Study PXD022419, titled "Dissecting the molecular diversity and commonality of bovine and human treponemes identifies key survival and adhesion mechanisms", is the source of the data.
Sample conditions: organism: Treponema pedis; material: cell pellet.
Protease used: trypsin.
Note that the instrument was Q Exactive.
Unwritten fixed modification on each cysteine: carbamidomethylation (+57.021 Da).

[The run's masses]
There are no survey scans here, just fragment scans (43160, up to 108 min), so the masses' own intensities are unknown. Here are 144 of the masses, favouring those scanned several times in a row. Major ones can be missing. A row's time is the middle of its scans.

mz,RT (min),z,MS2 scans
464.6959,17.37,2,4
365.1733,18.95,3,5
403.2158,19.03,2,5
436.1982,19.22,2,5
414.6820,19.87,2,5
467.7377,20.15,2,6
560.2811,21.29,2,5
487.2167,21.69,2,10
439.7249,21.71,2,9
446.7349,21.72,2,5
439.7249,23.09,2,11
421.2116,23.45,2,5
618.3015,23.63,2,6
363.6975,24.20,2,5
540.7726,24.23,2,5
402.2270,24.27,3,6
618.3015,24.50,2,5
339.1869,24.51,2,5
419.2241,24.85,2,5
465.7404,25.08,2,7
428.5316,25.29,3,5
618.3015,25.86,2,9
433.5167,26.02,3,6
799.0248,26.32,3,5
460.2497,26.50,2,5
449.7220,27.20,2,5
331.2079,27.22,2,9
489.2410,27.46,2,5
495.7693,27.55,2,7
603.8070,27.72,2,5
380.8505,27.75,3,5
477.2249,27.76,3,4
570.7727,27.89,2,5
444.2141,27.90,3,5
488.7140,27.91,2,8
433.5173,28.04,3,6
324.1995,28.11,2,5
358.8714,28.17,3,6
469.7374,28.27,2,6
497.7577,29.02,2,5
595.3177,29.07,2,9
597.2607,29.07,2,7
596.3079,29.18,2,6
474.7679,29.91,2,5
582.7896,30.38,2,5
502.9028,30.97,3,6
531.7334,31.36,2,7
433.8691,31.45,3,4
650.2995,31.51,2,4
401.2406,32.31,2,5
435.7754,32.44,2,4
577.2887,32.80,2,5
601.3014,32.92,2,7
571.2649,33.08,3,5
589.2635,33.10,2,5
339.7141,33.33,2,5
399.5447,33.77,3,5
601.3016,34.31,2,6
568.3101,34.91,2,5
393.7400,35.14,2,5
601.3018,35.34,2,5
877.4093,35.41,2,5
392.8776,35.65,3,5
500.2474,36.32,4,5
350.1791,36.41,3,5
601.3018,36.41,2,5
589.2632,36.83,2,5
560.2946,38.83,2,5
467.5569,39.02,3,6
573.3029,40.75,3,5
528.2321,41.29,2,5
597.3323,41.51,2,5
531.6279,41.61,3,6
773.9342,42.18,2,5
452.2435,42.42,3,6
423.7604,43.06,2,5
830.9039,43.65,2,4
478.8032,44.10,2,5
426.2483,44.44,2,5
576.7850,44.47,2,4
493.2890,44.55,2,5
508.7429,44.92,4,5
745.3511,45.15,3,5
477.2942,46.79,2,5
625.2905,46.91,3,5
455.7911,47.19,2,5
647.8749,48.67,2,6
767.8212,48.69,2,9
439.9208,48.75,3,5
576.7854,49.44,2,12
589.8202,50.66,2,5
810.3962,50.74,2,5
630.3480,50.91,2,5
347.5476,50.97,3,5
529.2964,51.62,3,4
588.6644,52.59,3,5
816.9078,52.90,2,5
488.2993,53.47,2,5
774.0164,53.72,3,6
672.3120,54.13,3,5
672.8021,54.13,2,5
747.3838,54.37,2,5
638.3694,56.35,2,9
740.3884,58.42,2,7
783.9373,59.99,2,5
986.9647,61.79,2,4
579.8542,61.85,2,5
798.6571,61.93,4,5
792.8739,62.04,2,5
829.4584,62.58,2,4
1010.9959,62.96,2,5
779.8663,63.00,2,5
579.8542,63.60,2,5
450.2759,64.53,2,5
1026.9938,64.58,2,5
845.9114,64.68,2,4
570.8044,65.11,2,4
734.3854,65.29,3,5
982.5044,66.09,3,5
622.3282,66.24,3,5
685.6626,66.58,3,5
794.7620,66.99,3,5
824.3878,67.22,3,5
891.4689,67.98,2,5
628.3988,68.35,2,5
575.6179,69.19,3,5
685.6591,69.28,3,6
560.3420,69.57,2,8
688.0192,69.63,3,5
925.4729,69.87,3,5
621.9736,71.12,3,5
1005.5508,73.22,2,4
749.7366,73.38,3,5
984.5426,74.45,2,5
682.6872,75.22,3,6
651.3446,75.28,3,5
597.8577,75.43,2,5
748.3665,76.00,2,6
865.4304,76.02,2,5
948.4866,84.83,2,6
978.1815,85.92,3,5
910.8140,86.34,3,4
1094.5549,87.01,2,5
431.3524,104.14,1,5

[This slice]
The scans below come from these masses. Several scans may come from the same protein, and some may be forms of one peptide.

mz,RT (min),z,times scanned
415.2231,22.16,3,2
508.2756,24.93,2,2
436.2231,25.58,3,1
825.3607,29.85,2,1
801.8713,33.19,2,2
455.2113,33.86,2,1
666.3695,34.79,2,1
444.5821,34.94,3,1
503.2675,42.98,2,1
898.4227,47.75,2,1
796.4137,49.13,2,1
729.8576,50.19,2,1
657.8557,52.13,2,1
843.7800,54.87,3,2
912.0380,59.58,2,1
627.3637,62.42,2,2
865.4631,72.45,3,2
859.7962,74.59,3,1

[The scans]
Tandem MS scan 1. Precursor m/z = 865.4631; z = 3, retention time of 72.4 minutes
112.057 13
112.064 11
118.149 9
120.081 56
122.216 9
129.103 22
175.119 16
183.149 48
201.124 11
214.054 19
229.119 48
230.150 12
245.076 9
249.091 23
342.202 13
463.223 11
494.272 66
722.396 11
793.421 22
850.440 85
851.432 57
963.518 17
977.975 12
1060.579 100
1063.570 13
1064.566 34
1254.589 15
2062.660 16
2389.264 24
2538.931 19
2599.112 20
Rank 1: TM[+15.9949]ITKPEVFLLDEPLGALDAFTR isolated at M+1 90%
From: ABC transporter (TPE_0936, S5ZLH7, Treponema pedis)
Annotation: {"Imm-F": 120.081, "y1": 175.119, "int(EV-CO)": 201.124, "int(EV)": 229.119, "int(TK)": 230.150, "int(DE)": 245.076, "b2": 249.091, "int(LLD)": 342.202, "b4": 463.223, "y4": 494.272, "y7": 793.421, "y8": 850.440, "y9": 963.518, "y10": 1060.579}

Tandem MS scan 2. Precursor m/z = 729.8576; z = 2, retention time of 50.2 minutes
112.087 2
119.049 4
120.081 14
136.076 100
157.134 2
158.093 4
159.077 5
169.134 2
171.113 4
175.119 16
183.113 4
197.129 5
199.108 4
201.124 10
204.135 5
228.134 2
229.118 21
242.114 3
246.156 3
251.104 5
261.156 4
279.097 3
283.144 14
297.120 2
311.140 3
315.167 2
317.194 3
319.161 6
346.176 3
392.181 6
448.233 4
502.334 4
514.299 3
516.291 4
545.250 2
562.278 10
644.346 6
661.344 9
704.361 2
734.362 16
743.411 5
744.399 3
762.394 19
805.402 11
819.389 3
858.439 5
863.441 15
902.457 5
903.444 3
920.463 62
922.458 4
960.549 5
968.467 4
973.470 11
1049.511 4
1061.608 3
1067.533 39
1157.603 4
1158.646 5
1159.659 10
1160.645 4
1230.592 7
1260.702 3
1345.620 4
Rank 1: LDYFGTTVNMAAR 99%
From: Adenylate/guanylate cyclase catalytic (TPE_0017, S5ZR62, Treponema pedis)
Annotation: {"Imm-R-NH3": 112.087, "Imm-F": 120.081, "Imm-Y": 136.076, "y1-NH3": 158.093, "int(GT)": 159.077, "y1": 175.119, "a2": 201.124, "b2": 229.118, "y2": 246.156, "int(DY-CO)": 251.104, "int(DY)": 279.097, "int(YF-CO)": 283.144, "int(YF)": 311.140, "int(TVN)": 315.167, "y3": 317.194, "b3": 392.181, "y4": 448.233, "y5-NH3": 545.250, "y5": 562.278, "y6": 661.344, "y7": 762.394, "y8": 863.441, "y9-H2O": 902.457, "y9-NH3": 903.444, "y9": 920.463, "y10-H2O": 1049.511, "y10": 1067.533, "y11": 1230.592, "y12": 1345.620}
Probably mixed in: RPAFFDAYGDNLDTNAVDGK (3+), giving y2 204.135, y3 319.161, y7 704.361, b6 734.362, b7 805.402, y8 819.389, b8 968.467

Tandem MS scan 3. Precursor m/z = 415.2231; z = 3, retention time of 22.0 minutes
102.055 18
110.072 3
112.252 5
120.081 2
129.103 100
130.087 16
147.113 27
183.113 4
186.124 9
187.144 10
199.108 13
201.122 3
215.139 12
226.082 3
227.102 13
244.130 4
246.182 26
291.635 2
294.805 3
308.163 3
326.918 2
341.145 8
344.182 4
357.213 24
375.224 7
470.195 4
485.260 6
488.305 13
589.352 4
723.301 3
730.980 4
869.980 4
Rank 1: GKPENETIEVK 98%
From: Adenylate/guanylate cyclase catalytic (TPE_0017, S5ZR62, Treponema pedis)
Annotation: {"Imm-E": 102.055, "y1-H2O": 129.103, "y1-NH3": 130.087, "y1": 147.113, "b2": 186.124, "y2": 246.182, "int(PEN)": 341.145, "int(ETI)": 344.182, "y3-H2O": 357.213, "y3": 375.224, "y4": 488.305, "y5": 589.352}

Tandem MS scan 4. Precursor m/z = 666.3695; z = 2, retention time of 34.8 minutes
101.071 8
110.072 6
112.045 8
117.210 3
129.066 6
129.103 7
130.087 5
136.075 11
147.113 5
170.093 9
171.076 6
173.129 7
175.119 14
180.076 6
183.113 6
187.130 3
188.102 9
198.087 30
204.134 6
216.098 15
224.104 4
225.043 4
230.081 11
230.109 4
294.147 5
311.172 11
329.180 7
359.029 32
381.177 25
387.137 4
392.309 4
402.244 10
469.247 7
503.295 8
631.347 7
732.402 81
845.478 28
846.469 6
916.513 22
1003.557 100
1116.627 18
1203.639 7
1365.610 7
Rank 1: QSISAITQTVQR 99%
From: Adenylate/guanylate cyclase catalytic (TPE_0017, S5ZR62, Treponema pedis)
Annotation: {"a1": 101.071, "y1": 175.119, "a2": 188.102, "b2-H2O": 198.087, "b2": 216.098, "b3-H2O": 311.172, "b3": 329.180, "y3": 402.244, "b5-H2O": 469.247, "y4": 503.295, "y5": 631.347, "y6": 732.402, "y7": 845.478, "y8": 916.513, "y9": 1003.557, "y10": 1116.627}

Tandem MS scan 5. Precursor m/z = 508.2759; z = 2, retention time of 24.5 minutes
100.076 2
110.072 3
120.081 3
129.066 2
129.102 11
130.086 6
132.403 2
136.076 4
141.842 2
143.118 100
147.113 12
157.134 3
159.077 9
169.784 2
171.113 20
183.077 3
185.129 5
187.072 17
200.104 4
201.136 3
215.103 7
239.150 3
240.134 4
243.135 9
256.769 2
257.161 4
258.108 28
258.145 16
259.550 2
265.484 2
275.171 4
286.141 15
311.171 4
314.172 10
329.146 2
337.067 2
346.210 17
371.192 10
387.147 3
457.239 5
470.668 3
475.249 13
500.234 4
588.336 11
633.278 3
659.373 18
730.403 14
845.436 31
Rank 1: AVDAALEAQK 99%
From: Adenylate/guanylate cyclase catalytic (TPE_0017, S5ZR62, Treponema pedis)
Annotation: {"y1-H2O": 129.102, "y1-NH3": 130.086, "a2": 143.118, "y1": 147.113, "int(AL-CO)": 157.134, "int(DA-CO)": 159.077, "b2": 171.113, "int(AL)": 185.129, "int(DA)": 187.072, "int(AQ)": 200.104, "int(VD)": 215.103, "int(LE)": 243.135, "y2-H2O": 257.161, "int(DAA)": 258.108, "a3": 258.145, "y2": 275.171, "b3": 286.141, "int(ALE)": 314.172, "int(EAQ)": 329.146, "y3": 346.210, "int(DAAL)": 371.192, "y4-H2O": 457.239, "y4": 475.249, "y5": 588.336, "y6": 659.373, "y7": 730.403, "y8": 845.436}

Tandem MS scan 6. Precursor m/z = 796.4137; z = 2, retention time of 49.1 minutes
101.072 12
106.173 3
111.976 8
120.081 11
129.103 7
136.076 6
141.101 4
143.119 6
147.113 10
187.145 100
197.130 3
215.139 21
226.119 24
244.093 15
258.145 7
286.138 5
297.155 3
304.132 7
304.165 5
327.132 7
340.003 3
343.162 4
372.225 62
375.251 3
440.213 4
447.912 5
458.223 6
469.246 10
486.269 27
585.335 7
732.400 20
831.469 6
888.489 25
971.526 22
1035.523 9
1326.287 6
Rank 1: TIGDAVM[+15.9949]GVFVNPQK 99%
From: Adenylate/guanylate cyclase catalytic (TPE_0017, S5ZR62, Treponema pedis)
Annotation: {"Imm-Q": 101.072, "Imm-F": 120.081, "y1-H2O": 129.103, "y1": 147.113, "a2": 187.145, "b2-H2O": 197.130, "b2": 215.139, "int(PQ)": 226.119, "int(GDA)": 244.093, "y2-NH3": 258.145, "int(IGD)": 286.138, "int(VM[+15.9949]G)": 304.132, "int(GVF)": 304.165, "int(GDAV)": 343.162, "y3": 372.225, "b5-H2O": 440.213, "b5": 458.223, "y4-NH3": 469.246, "y4": 486.269, "y5": 585.335, "y6": 732.400, "y7": 831.469, "y8": 888.489, "y9-CH4SO": 971.526, "y9": 1035.523}

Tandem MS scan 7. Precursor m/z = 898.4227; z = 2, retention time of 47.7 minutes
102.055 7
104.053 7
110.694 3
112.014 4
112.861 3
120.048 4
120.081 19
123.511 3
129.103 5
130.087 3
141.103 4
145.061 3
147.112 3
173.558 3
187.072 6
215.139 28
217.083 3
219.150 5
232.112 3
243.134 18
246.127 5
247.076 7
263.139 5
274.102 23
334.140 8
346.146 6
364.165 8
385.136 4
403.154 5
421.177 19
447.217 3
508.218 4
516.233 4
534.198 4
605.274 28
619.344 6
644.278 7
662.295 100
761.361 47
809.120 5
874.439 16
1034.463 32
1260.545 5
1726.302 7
Rank 1: IESGEFVCIVGPSGCGK 99%
From: ABC transporter (TPE_0936, S5ZLH7, Treponema pedis)
Annotation: {"Imm-E": 102.055, "Imm-F": 120.081, "y1-H2O": 129.103, "y1-NH3": 130.087, "int(SG)": 145.061, "y1": 147.112, "int(GE)": 187.072, "a2": 215.139, "int(ES)": 217.083, "b2": 243.134, "int(ESG)": 274.102, "int(GEF)": 334.140, "y3": 364.165, "y5": 508.218, "b5": 516.233, "y6": 605.274, "y7-H2O": 644.278, "y7": 662.295, "y8": 761.361, "y9": 874.439, "y10": 1034.463}

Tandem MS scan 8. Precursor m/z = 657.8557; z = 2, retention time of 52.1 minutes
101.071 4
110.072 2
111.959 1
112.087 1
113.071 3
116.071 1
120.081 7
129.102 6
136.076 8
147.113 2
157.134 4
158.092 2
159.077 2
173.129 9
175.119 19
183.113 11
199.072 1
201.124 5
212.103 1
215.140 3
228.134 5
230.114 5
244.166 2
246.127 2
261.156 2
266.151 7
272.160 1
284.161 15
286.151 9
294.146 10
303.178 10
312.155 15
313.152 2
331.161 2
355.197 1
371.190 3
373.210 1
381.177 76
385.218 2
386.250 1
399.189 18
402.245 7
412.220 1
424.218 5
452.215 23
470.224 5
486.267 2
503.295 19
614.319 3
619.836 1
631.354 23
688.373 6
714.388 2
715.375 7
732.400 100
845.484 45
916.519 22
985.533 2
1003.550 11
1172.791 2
Relative to scan 4, this peptide measures about 17.03 Da lighter. Recurring here: that scan's y1, y3, y4, y5, y6, y7, y8 and y9. Moved by the same mass: scan 4's b2 to 199.072, b3 to 312.155.
Rank 1: [-17.0265]-QSISAITQTVQR 99%
From: Adenylate/guanylate cyclase catalytic (TPE_0017, S5ZR62, Treponema pedis)
Annotation: {"Imm-Q": 101.071, "Imm-R-NH3": 112.087, "y1-NH3": 158.092, "int(SA)": 159.077, "int(SI-CO)": 173.129, "y1": 175.119, "int(SI-H2O)": 183.113, "b2": 199.072, "int(SI)": 201.124, "int(TQ-H2O)": 212.103, "int(IT)": 215.140, "int(VQ)": 228.134, "int(TQ)": 230.114, "int(ISA)": 272.160, "a3": 284.161, "y2-NH3": 286.151, "b3-H2O": 294.146, "y2": 303.178, "b3": 312.155, "int(TQT-H2O)": 313.152, "int(TQT)": 331.161, "a4": 371.190, "int(SAIT)": 373.210, "b4-H2O": 381.177, "y3-NH3": 385.218, "b4": 399.189, "y3": 402.245, "b5-H2O": 452.215, "b5": 470.224, "y4-NH3": 486.267, "y4": 503.295, "y5-NH3": 614.319, "y5": 631.354, "y6-H2O": 714.388, "y6-NH3": 715.375, "y6": 732.400, "y7": 845.484, "y8": 916.519, "y9-H2O": 985.533, "y9": 1003.550}

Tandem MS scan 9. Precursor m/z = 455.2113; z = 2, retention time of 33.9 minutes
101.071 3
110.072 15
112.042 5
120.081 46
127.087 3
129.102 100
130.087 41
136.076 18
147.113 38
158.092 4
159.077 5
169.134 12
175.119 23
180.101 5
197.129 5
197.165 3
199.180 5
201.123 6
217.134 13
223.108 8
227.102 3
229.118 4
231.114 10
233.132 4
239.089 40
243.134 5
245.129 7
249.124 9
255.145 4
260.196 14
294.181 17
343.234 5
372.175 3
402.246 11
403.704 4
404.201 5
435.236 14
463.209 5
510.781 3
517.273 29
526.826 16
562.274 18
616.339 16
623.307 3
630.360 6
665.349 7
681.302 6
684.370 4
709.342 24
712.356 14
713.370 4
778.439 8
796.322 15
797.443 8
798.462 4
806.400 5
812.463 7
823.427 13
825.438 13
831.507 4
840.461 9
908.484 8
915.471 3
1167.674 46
Rank 1: IDMDYPR 90%
From: ABC transporter (TPE_0936, S5ZLH7, Treponema pedis)
Annotation: {"Imm-Y": 136.076, "y1-NH3": 158.092, "y1": 175.119, "a2": 201.123, "b2": 229.118, "y2-NH3": 255.145, "y3": 435.236, "y5": 681.302, "y6": 796.322}

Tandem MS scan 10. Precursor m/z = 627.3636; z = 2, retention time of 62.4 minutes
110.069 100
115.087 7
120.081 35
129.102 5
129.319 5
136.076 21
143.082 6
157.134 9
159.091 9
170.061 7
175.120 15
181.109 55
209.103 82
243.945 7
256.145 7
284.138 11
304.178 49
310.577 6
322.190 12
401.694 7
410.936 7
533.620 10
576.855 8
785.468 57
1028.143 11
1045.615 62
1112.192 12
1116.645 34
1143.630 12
Rank 1: HALFPWLTLR 99%
From: ABC transporter (TPE_0936, S5ZLH7, Treponema pedis)
Annotation: {"Imm-H": 110.069, "Imm-F": 120.081, "Imm-W": 159.091, "y1": 175.120, "a2": 181.109, "b2": 209.103, "int(PW-CO)": 256.145, "int(PW)": 284.138, "b3-H2O": 304.178, "b3": 322.190, "y6": 785.468, "y8": 1045.615, "y9": 1116.645}

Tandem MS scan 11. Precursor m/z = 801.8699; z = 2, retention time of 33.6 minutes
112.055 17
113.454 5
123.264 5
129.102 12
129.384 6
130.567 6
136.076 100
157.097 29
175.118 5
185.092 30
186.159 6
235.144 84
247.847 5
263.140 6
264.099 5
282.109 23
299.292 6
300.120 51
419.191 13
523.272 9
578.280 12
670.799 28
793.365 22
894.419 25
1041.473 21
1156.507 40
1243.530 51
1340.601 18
Rank 1: YVPSDFTSQSTQDK 99%
From: Uncharacterized protein (TPE_0012, S5ZR58, Treponema pedis)
Annotation: {"y1-H2O": 129.102, "Imm-Y": 136.076, "int(PS-CO)": 157.097, "int(PS)": 185.092, "a2": 235.144, "b2": 263.140, "int(PSD-H2O)": 282.109, "int(PSD)": 300.120, "y5": 578.280, "y12^2+": 670.799, "y7": 793.365, "y8": 894.419, "y9": 1041.473, "y10": 1156.507, "y11": 1243.530, "y12": 1340.601}

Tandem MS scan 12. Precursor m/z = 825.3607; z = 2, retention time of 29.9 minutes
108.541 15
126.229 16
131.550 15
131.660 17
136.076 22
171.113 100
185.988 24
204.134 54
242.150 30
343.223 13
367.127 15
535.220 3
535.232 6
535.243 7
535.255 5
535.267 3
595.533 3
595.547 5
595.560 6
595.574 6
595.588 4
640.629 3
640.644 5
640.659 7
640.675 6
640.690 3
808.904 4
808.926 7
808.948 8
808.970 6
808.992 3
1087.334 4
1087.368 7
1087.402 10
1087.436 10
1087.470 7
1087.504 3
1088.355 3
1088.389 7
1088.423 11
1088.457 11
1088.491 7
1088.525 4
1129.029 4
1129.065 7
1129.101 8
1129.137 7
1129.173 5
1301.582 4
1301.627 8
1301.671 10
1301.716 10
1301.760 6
Rank 1: IGAASYCTYQSEDGK 90%
From: Acetyltransferase (TPE_1323, S5ZZQ9, Treponema pedis)
Annotation: {"Imm-Y": 136.076, "b2": 171.113, "y2": 204.134, "b3": 242.150, "y9-H2O^2+": 535.220, "y5": 535.232, "y9": 1087.436}

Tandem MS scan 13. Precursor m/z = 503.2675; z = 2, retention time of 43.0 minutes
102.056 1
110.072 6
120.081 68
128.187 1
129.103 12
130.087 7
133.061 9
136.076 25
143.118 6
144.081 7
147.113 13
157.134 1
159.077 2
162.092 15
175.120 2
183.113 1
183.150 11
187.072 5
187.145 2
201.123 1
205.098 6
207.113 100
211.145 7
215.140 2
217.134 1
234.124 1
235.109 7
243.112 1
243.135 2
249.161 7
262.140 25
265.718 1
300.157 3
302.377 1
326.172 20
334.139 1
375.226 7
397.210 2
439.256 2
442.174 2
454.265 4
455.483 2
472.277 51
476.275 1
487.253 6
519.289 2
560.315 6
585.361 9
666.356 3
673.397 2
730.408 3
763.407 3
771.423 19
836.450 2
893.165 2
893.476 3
Rank 1: SFGELPLDK 99%
From: Uncharacterized protein (TPE_0012, S5ZR58, Treponema pedis)
Annotation: {"Imm-E": 102.056, "Imm-F": 120.081, "y1-H2O": 129.103, "y1-NH3": 130.087, "y1": 147.113, "int(GE-CO)": 159.077, "int(LP-CO)": 183.150, "int(GE)": 187.072, "int(FG)": 205.098, "a2": 207.113, "int(LP)": 211.145, "int(EL-CO)": 215.140, "b2": 235.109, "int(EL)": 243.135, "y2": 262.140, "int(GEL)": 300.157, "int(PLD)": 326.172, "int(FGE)": 334.139, "y3": 375.226, "int(GELP)": 397.210, "int(LPLD)": 439.256, "y4-H2O": 454.265, "y4": 472.277, "y5": 585.361, "y7": 771.423}

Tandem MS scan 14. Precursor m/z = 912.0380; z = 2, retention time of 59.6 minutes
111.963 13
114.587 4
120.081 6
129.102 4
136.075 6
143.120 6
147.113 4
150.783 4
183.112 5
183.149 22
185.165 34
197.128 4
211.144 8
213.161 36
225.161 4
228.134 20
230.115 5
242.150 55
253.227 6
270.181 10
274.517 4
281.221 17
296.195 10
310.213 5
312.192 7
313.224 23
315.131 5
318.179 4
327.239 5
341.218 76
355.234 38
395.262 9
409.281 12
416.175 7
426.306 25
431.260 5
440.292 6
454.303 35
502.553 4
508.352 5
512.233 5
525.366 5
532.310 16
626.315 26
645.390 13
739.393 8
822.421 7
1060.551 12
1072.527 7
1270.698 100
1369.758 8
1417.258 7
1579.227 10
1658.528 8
Rank 1: LVAGLVPITQGEITLNGK 99%
From: ABC transporter (TPE_0936, S5ZLH7, Treponema pedis)
Annotation: {"y1-H2O": 129.102, "y1": 147.113, "int(PI-CO)": 183.149, "a2": 185.165, "int(VP)": 197.128, "int(PI)": 211.144, "b2": 213.161, "int(LN)": 228.134, "int(TQ)": 230.115, "int(AGL)": 242.150, "int(GLV)": 270.181, "int(LVP)": 310.213, "int(PIT)": 312.192, "a4": 313.224, "int(QGE)": 315.131, "y3": 318.179, "b4": 341.218, "int(TQGE)": 416.175, "a5": 426.306, "y4": 431.260, "b5": 454.303, "y5": 532.310, "int(PITQGE)": 626.315, "y6": 645.390, "y10": 1060.551, "y12": 1270.698, "y13": 1369.758}

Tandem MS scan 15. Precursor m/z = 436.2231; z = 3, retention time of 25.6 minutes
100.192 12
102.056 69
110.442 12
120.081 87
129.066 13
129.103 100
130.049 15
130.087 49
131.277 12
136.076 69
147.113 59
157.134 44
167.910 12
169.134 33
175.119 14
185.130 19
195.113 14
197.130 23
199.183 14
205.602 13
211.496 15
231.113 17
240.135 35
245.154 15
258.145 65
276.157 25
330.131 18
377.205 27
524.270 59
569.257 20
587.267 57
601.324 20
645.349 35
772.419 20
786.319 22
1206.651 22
Rank 1: KEEAEPVFTEK 99%
From: Uncharacterized protein (TPE_0012, S5ZR58, Treponema pedis)
Annotation: {"Imm-E": 102.056, "Imm-F": 120.081, "y1-H2O": 129.103, "y1-NH3": 130.087, "y1": 147.113, "int(PV-CO)": 169.134, "int(PV)": 197.130, "b2-H2O": 240.135, "b2": 258.145, "y2": 276.157, "int(EEA)": 330.131, "y3": 377.205, "y4": 524.270, "b5-H2O": 569.257, "b5": 587.267}

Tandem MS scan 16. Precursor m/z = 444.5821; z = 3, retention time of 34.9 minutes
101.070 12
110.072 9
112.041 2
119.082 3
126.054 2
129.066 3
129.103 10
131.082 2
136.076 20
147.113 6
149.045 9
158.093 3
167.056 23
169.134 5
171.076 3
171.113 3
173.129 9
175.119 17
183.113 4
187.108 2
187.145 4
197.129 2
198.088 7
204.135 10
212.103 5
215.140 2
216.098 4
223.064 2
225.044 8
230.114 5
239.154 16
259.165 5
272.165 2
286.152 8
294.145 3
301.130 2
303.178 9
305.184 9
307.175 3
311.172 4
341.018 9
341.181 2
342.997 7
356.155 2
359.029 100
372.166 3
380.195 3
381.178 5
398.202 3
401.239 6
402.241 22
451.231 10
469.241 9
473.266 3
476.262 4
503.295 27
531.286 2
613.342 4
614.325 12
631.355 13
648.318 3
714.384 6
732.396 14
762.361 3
The same neutral mass as scan 4, at another charge and at about the same time. Shared peaks include that scan's b2, y1, y4, y5 and y6.
Rank 1: QSISAITQTVQR 99%
From: Adenylate/guanylate cyclase catalytic (TPE_0017, S5ZR62, Treponema pedis)
Annotation: {"a1": 101.070, "y1-NH3": 158.093, "y1": 175.119, "b2-H2O": 198.088, "b2": 216.098, "y2-NH3": 286.152, "y2": 303.178, "y5-H2O^2+": 307.175, "b3-H2O": 311.172, "b4-H2O": 398.202, "b5-H2O": 469.241, "y4": 503.295, "y5-H2O": 613.342, "y5-NH3": 614.325, "y5": 631.355, "y6-H2O": 714.384, "y6": 732.396}
Probably mixed in: FSHYLNVAPTGK (3+), giving y1 147.113, y2 204.135, y3 305.184, b3 372.166, b5 648.318, b6 762.361

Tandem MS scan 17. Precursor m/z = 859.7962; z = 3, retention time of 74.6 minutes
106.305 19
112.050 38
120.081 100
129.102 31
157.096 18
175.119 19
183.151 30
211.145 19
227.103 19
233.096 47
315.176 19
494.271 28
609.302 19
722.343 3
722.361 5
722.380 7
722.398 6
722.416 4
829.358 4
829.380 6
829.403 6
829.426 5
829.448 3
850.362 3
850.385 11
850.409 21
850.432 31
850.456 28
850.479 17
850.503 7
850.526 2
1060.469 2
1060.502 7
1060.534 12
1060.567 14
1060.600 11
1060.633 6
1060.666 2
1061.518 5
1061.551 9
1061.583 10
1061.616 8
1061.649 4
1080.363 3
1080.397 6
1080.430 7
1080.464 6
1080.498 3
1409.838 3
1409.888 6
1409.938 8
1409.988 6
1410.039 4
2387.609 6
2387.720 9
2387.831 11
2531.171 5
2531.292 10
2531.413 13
Rank 1: TMITKPEVFLLDEPLGALDAFTR 90%
From: ABC transporter (TPE_0936, S5ZLH7, Treponema pedis)
Annotation: {"Imm-F": 120.081, "y1": 175.119, "b2": 233.096, "y4": 494.271, "y5": 609.302, "y6": 722.380, "y8": 850.432, "y10": 1060.567}

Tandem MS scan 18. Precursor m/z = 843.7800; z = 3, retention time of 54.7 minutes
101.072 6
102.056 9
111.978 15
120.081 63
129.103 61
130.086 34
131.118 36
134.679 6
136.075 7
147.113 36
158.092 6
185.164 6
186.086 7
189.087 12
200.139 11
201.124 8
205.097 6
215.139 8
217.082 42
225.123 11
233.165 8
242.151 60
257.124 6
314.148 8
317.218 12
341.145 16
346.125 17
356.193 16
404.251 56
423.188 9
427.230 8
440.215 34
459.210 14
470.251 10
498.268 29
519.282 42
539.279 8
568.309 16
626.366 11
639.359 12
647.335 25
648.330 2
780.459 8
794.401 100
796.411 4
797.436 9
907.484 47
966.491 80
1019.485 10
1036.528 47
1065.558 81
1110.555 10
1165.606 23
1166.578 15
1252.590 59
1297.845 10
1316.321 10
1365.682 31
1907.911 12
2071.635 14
Rank 1: IQNAAKPNEVVISEELFQDSGIK 99%
From: Adenylate/guanylate cyclase catalytic (TPE_0017, S5ZR62, Treponema pedis)
Annotation: {"Imm-Q": 101.072, "Imm-E": 102.056, "Imm-F": 120.081, "y1-H2O": 129.103, "y1-NH3": 130.086, "y1": 147.113, "int(NA-CO)": 158.092, "int(NA)": 186.086, "int(SE-CO)": 189.087, "int(AK)": 200.139, "int(IS)": 201.124, "int(SE)": 217.082, "b2-NH3": 225.123, "b2": 242.151, "int(NAA)": 257.124, "int(QNA)": 314.148, "y3": 317.218, "int(PNE)": 341.145, "int(SEE)": 346.125, "b3": 356.193, "y4": 404.251, "b4": 427.230, "int(PNEV)": 440.215, "int(ISEE)": 459.210, "b5": 498.268, "y5": 519.282, "int(PNEVV)": 539.279, "b6": 626.366, "b12^2+": 639.359, "y6": 647.335, "y7": 794.401, "y8": 907.484, "b9": 966.491, "y9-NH3": 1019.485, "y9": 1036.528, "b10": 1065.558, "y11": 1252.590, "y12": 1365.682}

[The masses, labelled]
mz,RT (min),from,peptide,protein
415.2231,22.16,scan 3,GKPENETIEVK,Adenylate/guanylate cyclase catalytic (S5ZR62)
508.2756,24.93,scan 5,AVDAALEAQK,Adenylate/guanylate cyclase catalytic (S5ZR62)
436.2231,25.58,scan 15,KEEAEPVFTEK,Uncharacterized protein (S5ZR58)
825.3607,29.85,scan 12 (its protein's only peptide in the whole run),IGAASYCTYQSEDGK,Acetyltransferase (S5ZZQ9) (rests on one peptide)
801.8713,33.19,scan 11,YVPSDFTSQSTQDK,Uncharacterized protein (S5ZR58)
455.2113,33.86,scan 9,IDMDYPR,ABC transporter (S5ZLH7)
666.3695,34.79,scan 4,QSISAITQTVQR,Adenylate/guanylate cyclase catalytic (S5ZR62)
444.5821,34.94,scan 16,QSISAITQTVQR,Adenylate/guanylate cyclase catalytic (S5ZR62)
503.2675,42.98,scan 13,SFGELPLDK,Uncharacterized protein (S5ZR58)
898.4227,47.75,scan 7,IESGEFVCIVGPSGCGK,ABC transporter (S5ZLH7)
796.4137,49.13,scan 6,TIGDAVM[+15.9949]GVFVNPQK,Adenylate/guanylate cyclase catalytic (S5ZR62)
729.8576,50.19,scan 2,LDYFGTTVNMAAR,Adenylate/guanylate cyclase catalytic (S5ZR62)
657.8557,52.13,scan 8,[-17.0265]-QSISAITQTVQR,Adenylate/guanylate cyclase catalytic (S5ZR62)
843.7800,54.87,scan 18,IQNAAKPNEVVISEELFQDSGIK,Adenylate/guanylate cyclase catalytic (S5ZR62)
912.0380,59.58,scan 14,LVAGLVPITQGEITLNGK,ABC transporter (S5ZLH7)
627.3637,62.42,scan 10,HALFPWLTLR,ABC transporter (S5ZLH7)
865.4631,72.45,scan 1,TM[+15.9949]ITKPEVFLLDEPLGALDAFTR isolated at M+1,ABC transporter (S5ZLH7)
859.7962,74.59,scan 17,TMITKPEVFLLDEPLGALDAFTR,ABC transporter (S5ZLH7)

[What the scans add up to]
- Scans 1, 7, 9, 10, 14 and 17: 5 peptides of ABC transporter (TPE_0936, S5ZLH7, Treponema pedis). These scans cover residues 41-57, 63-80, 96-105, 158-180 and 232-238 of its 260 residues.
- Scans 2, 3, 4, 5, 6, 8, 16 and 18: 6 peptides of Adenylate/guanylate cyclase catalytic (TPE_0017, S5ZR62, Treponema pedis). These scans cover residues 227-251, 259-269 and 286-333 of its 353 residues.
- Scans 11, 13 and 15: 3 peptides of Uncharacterized protein (TPE_0012, S5ZR58, Treponema pedis). These scans cover residues 138-151, 250-260 and 322-330 of its 356 residues.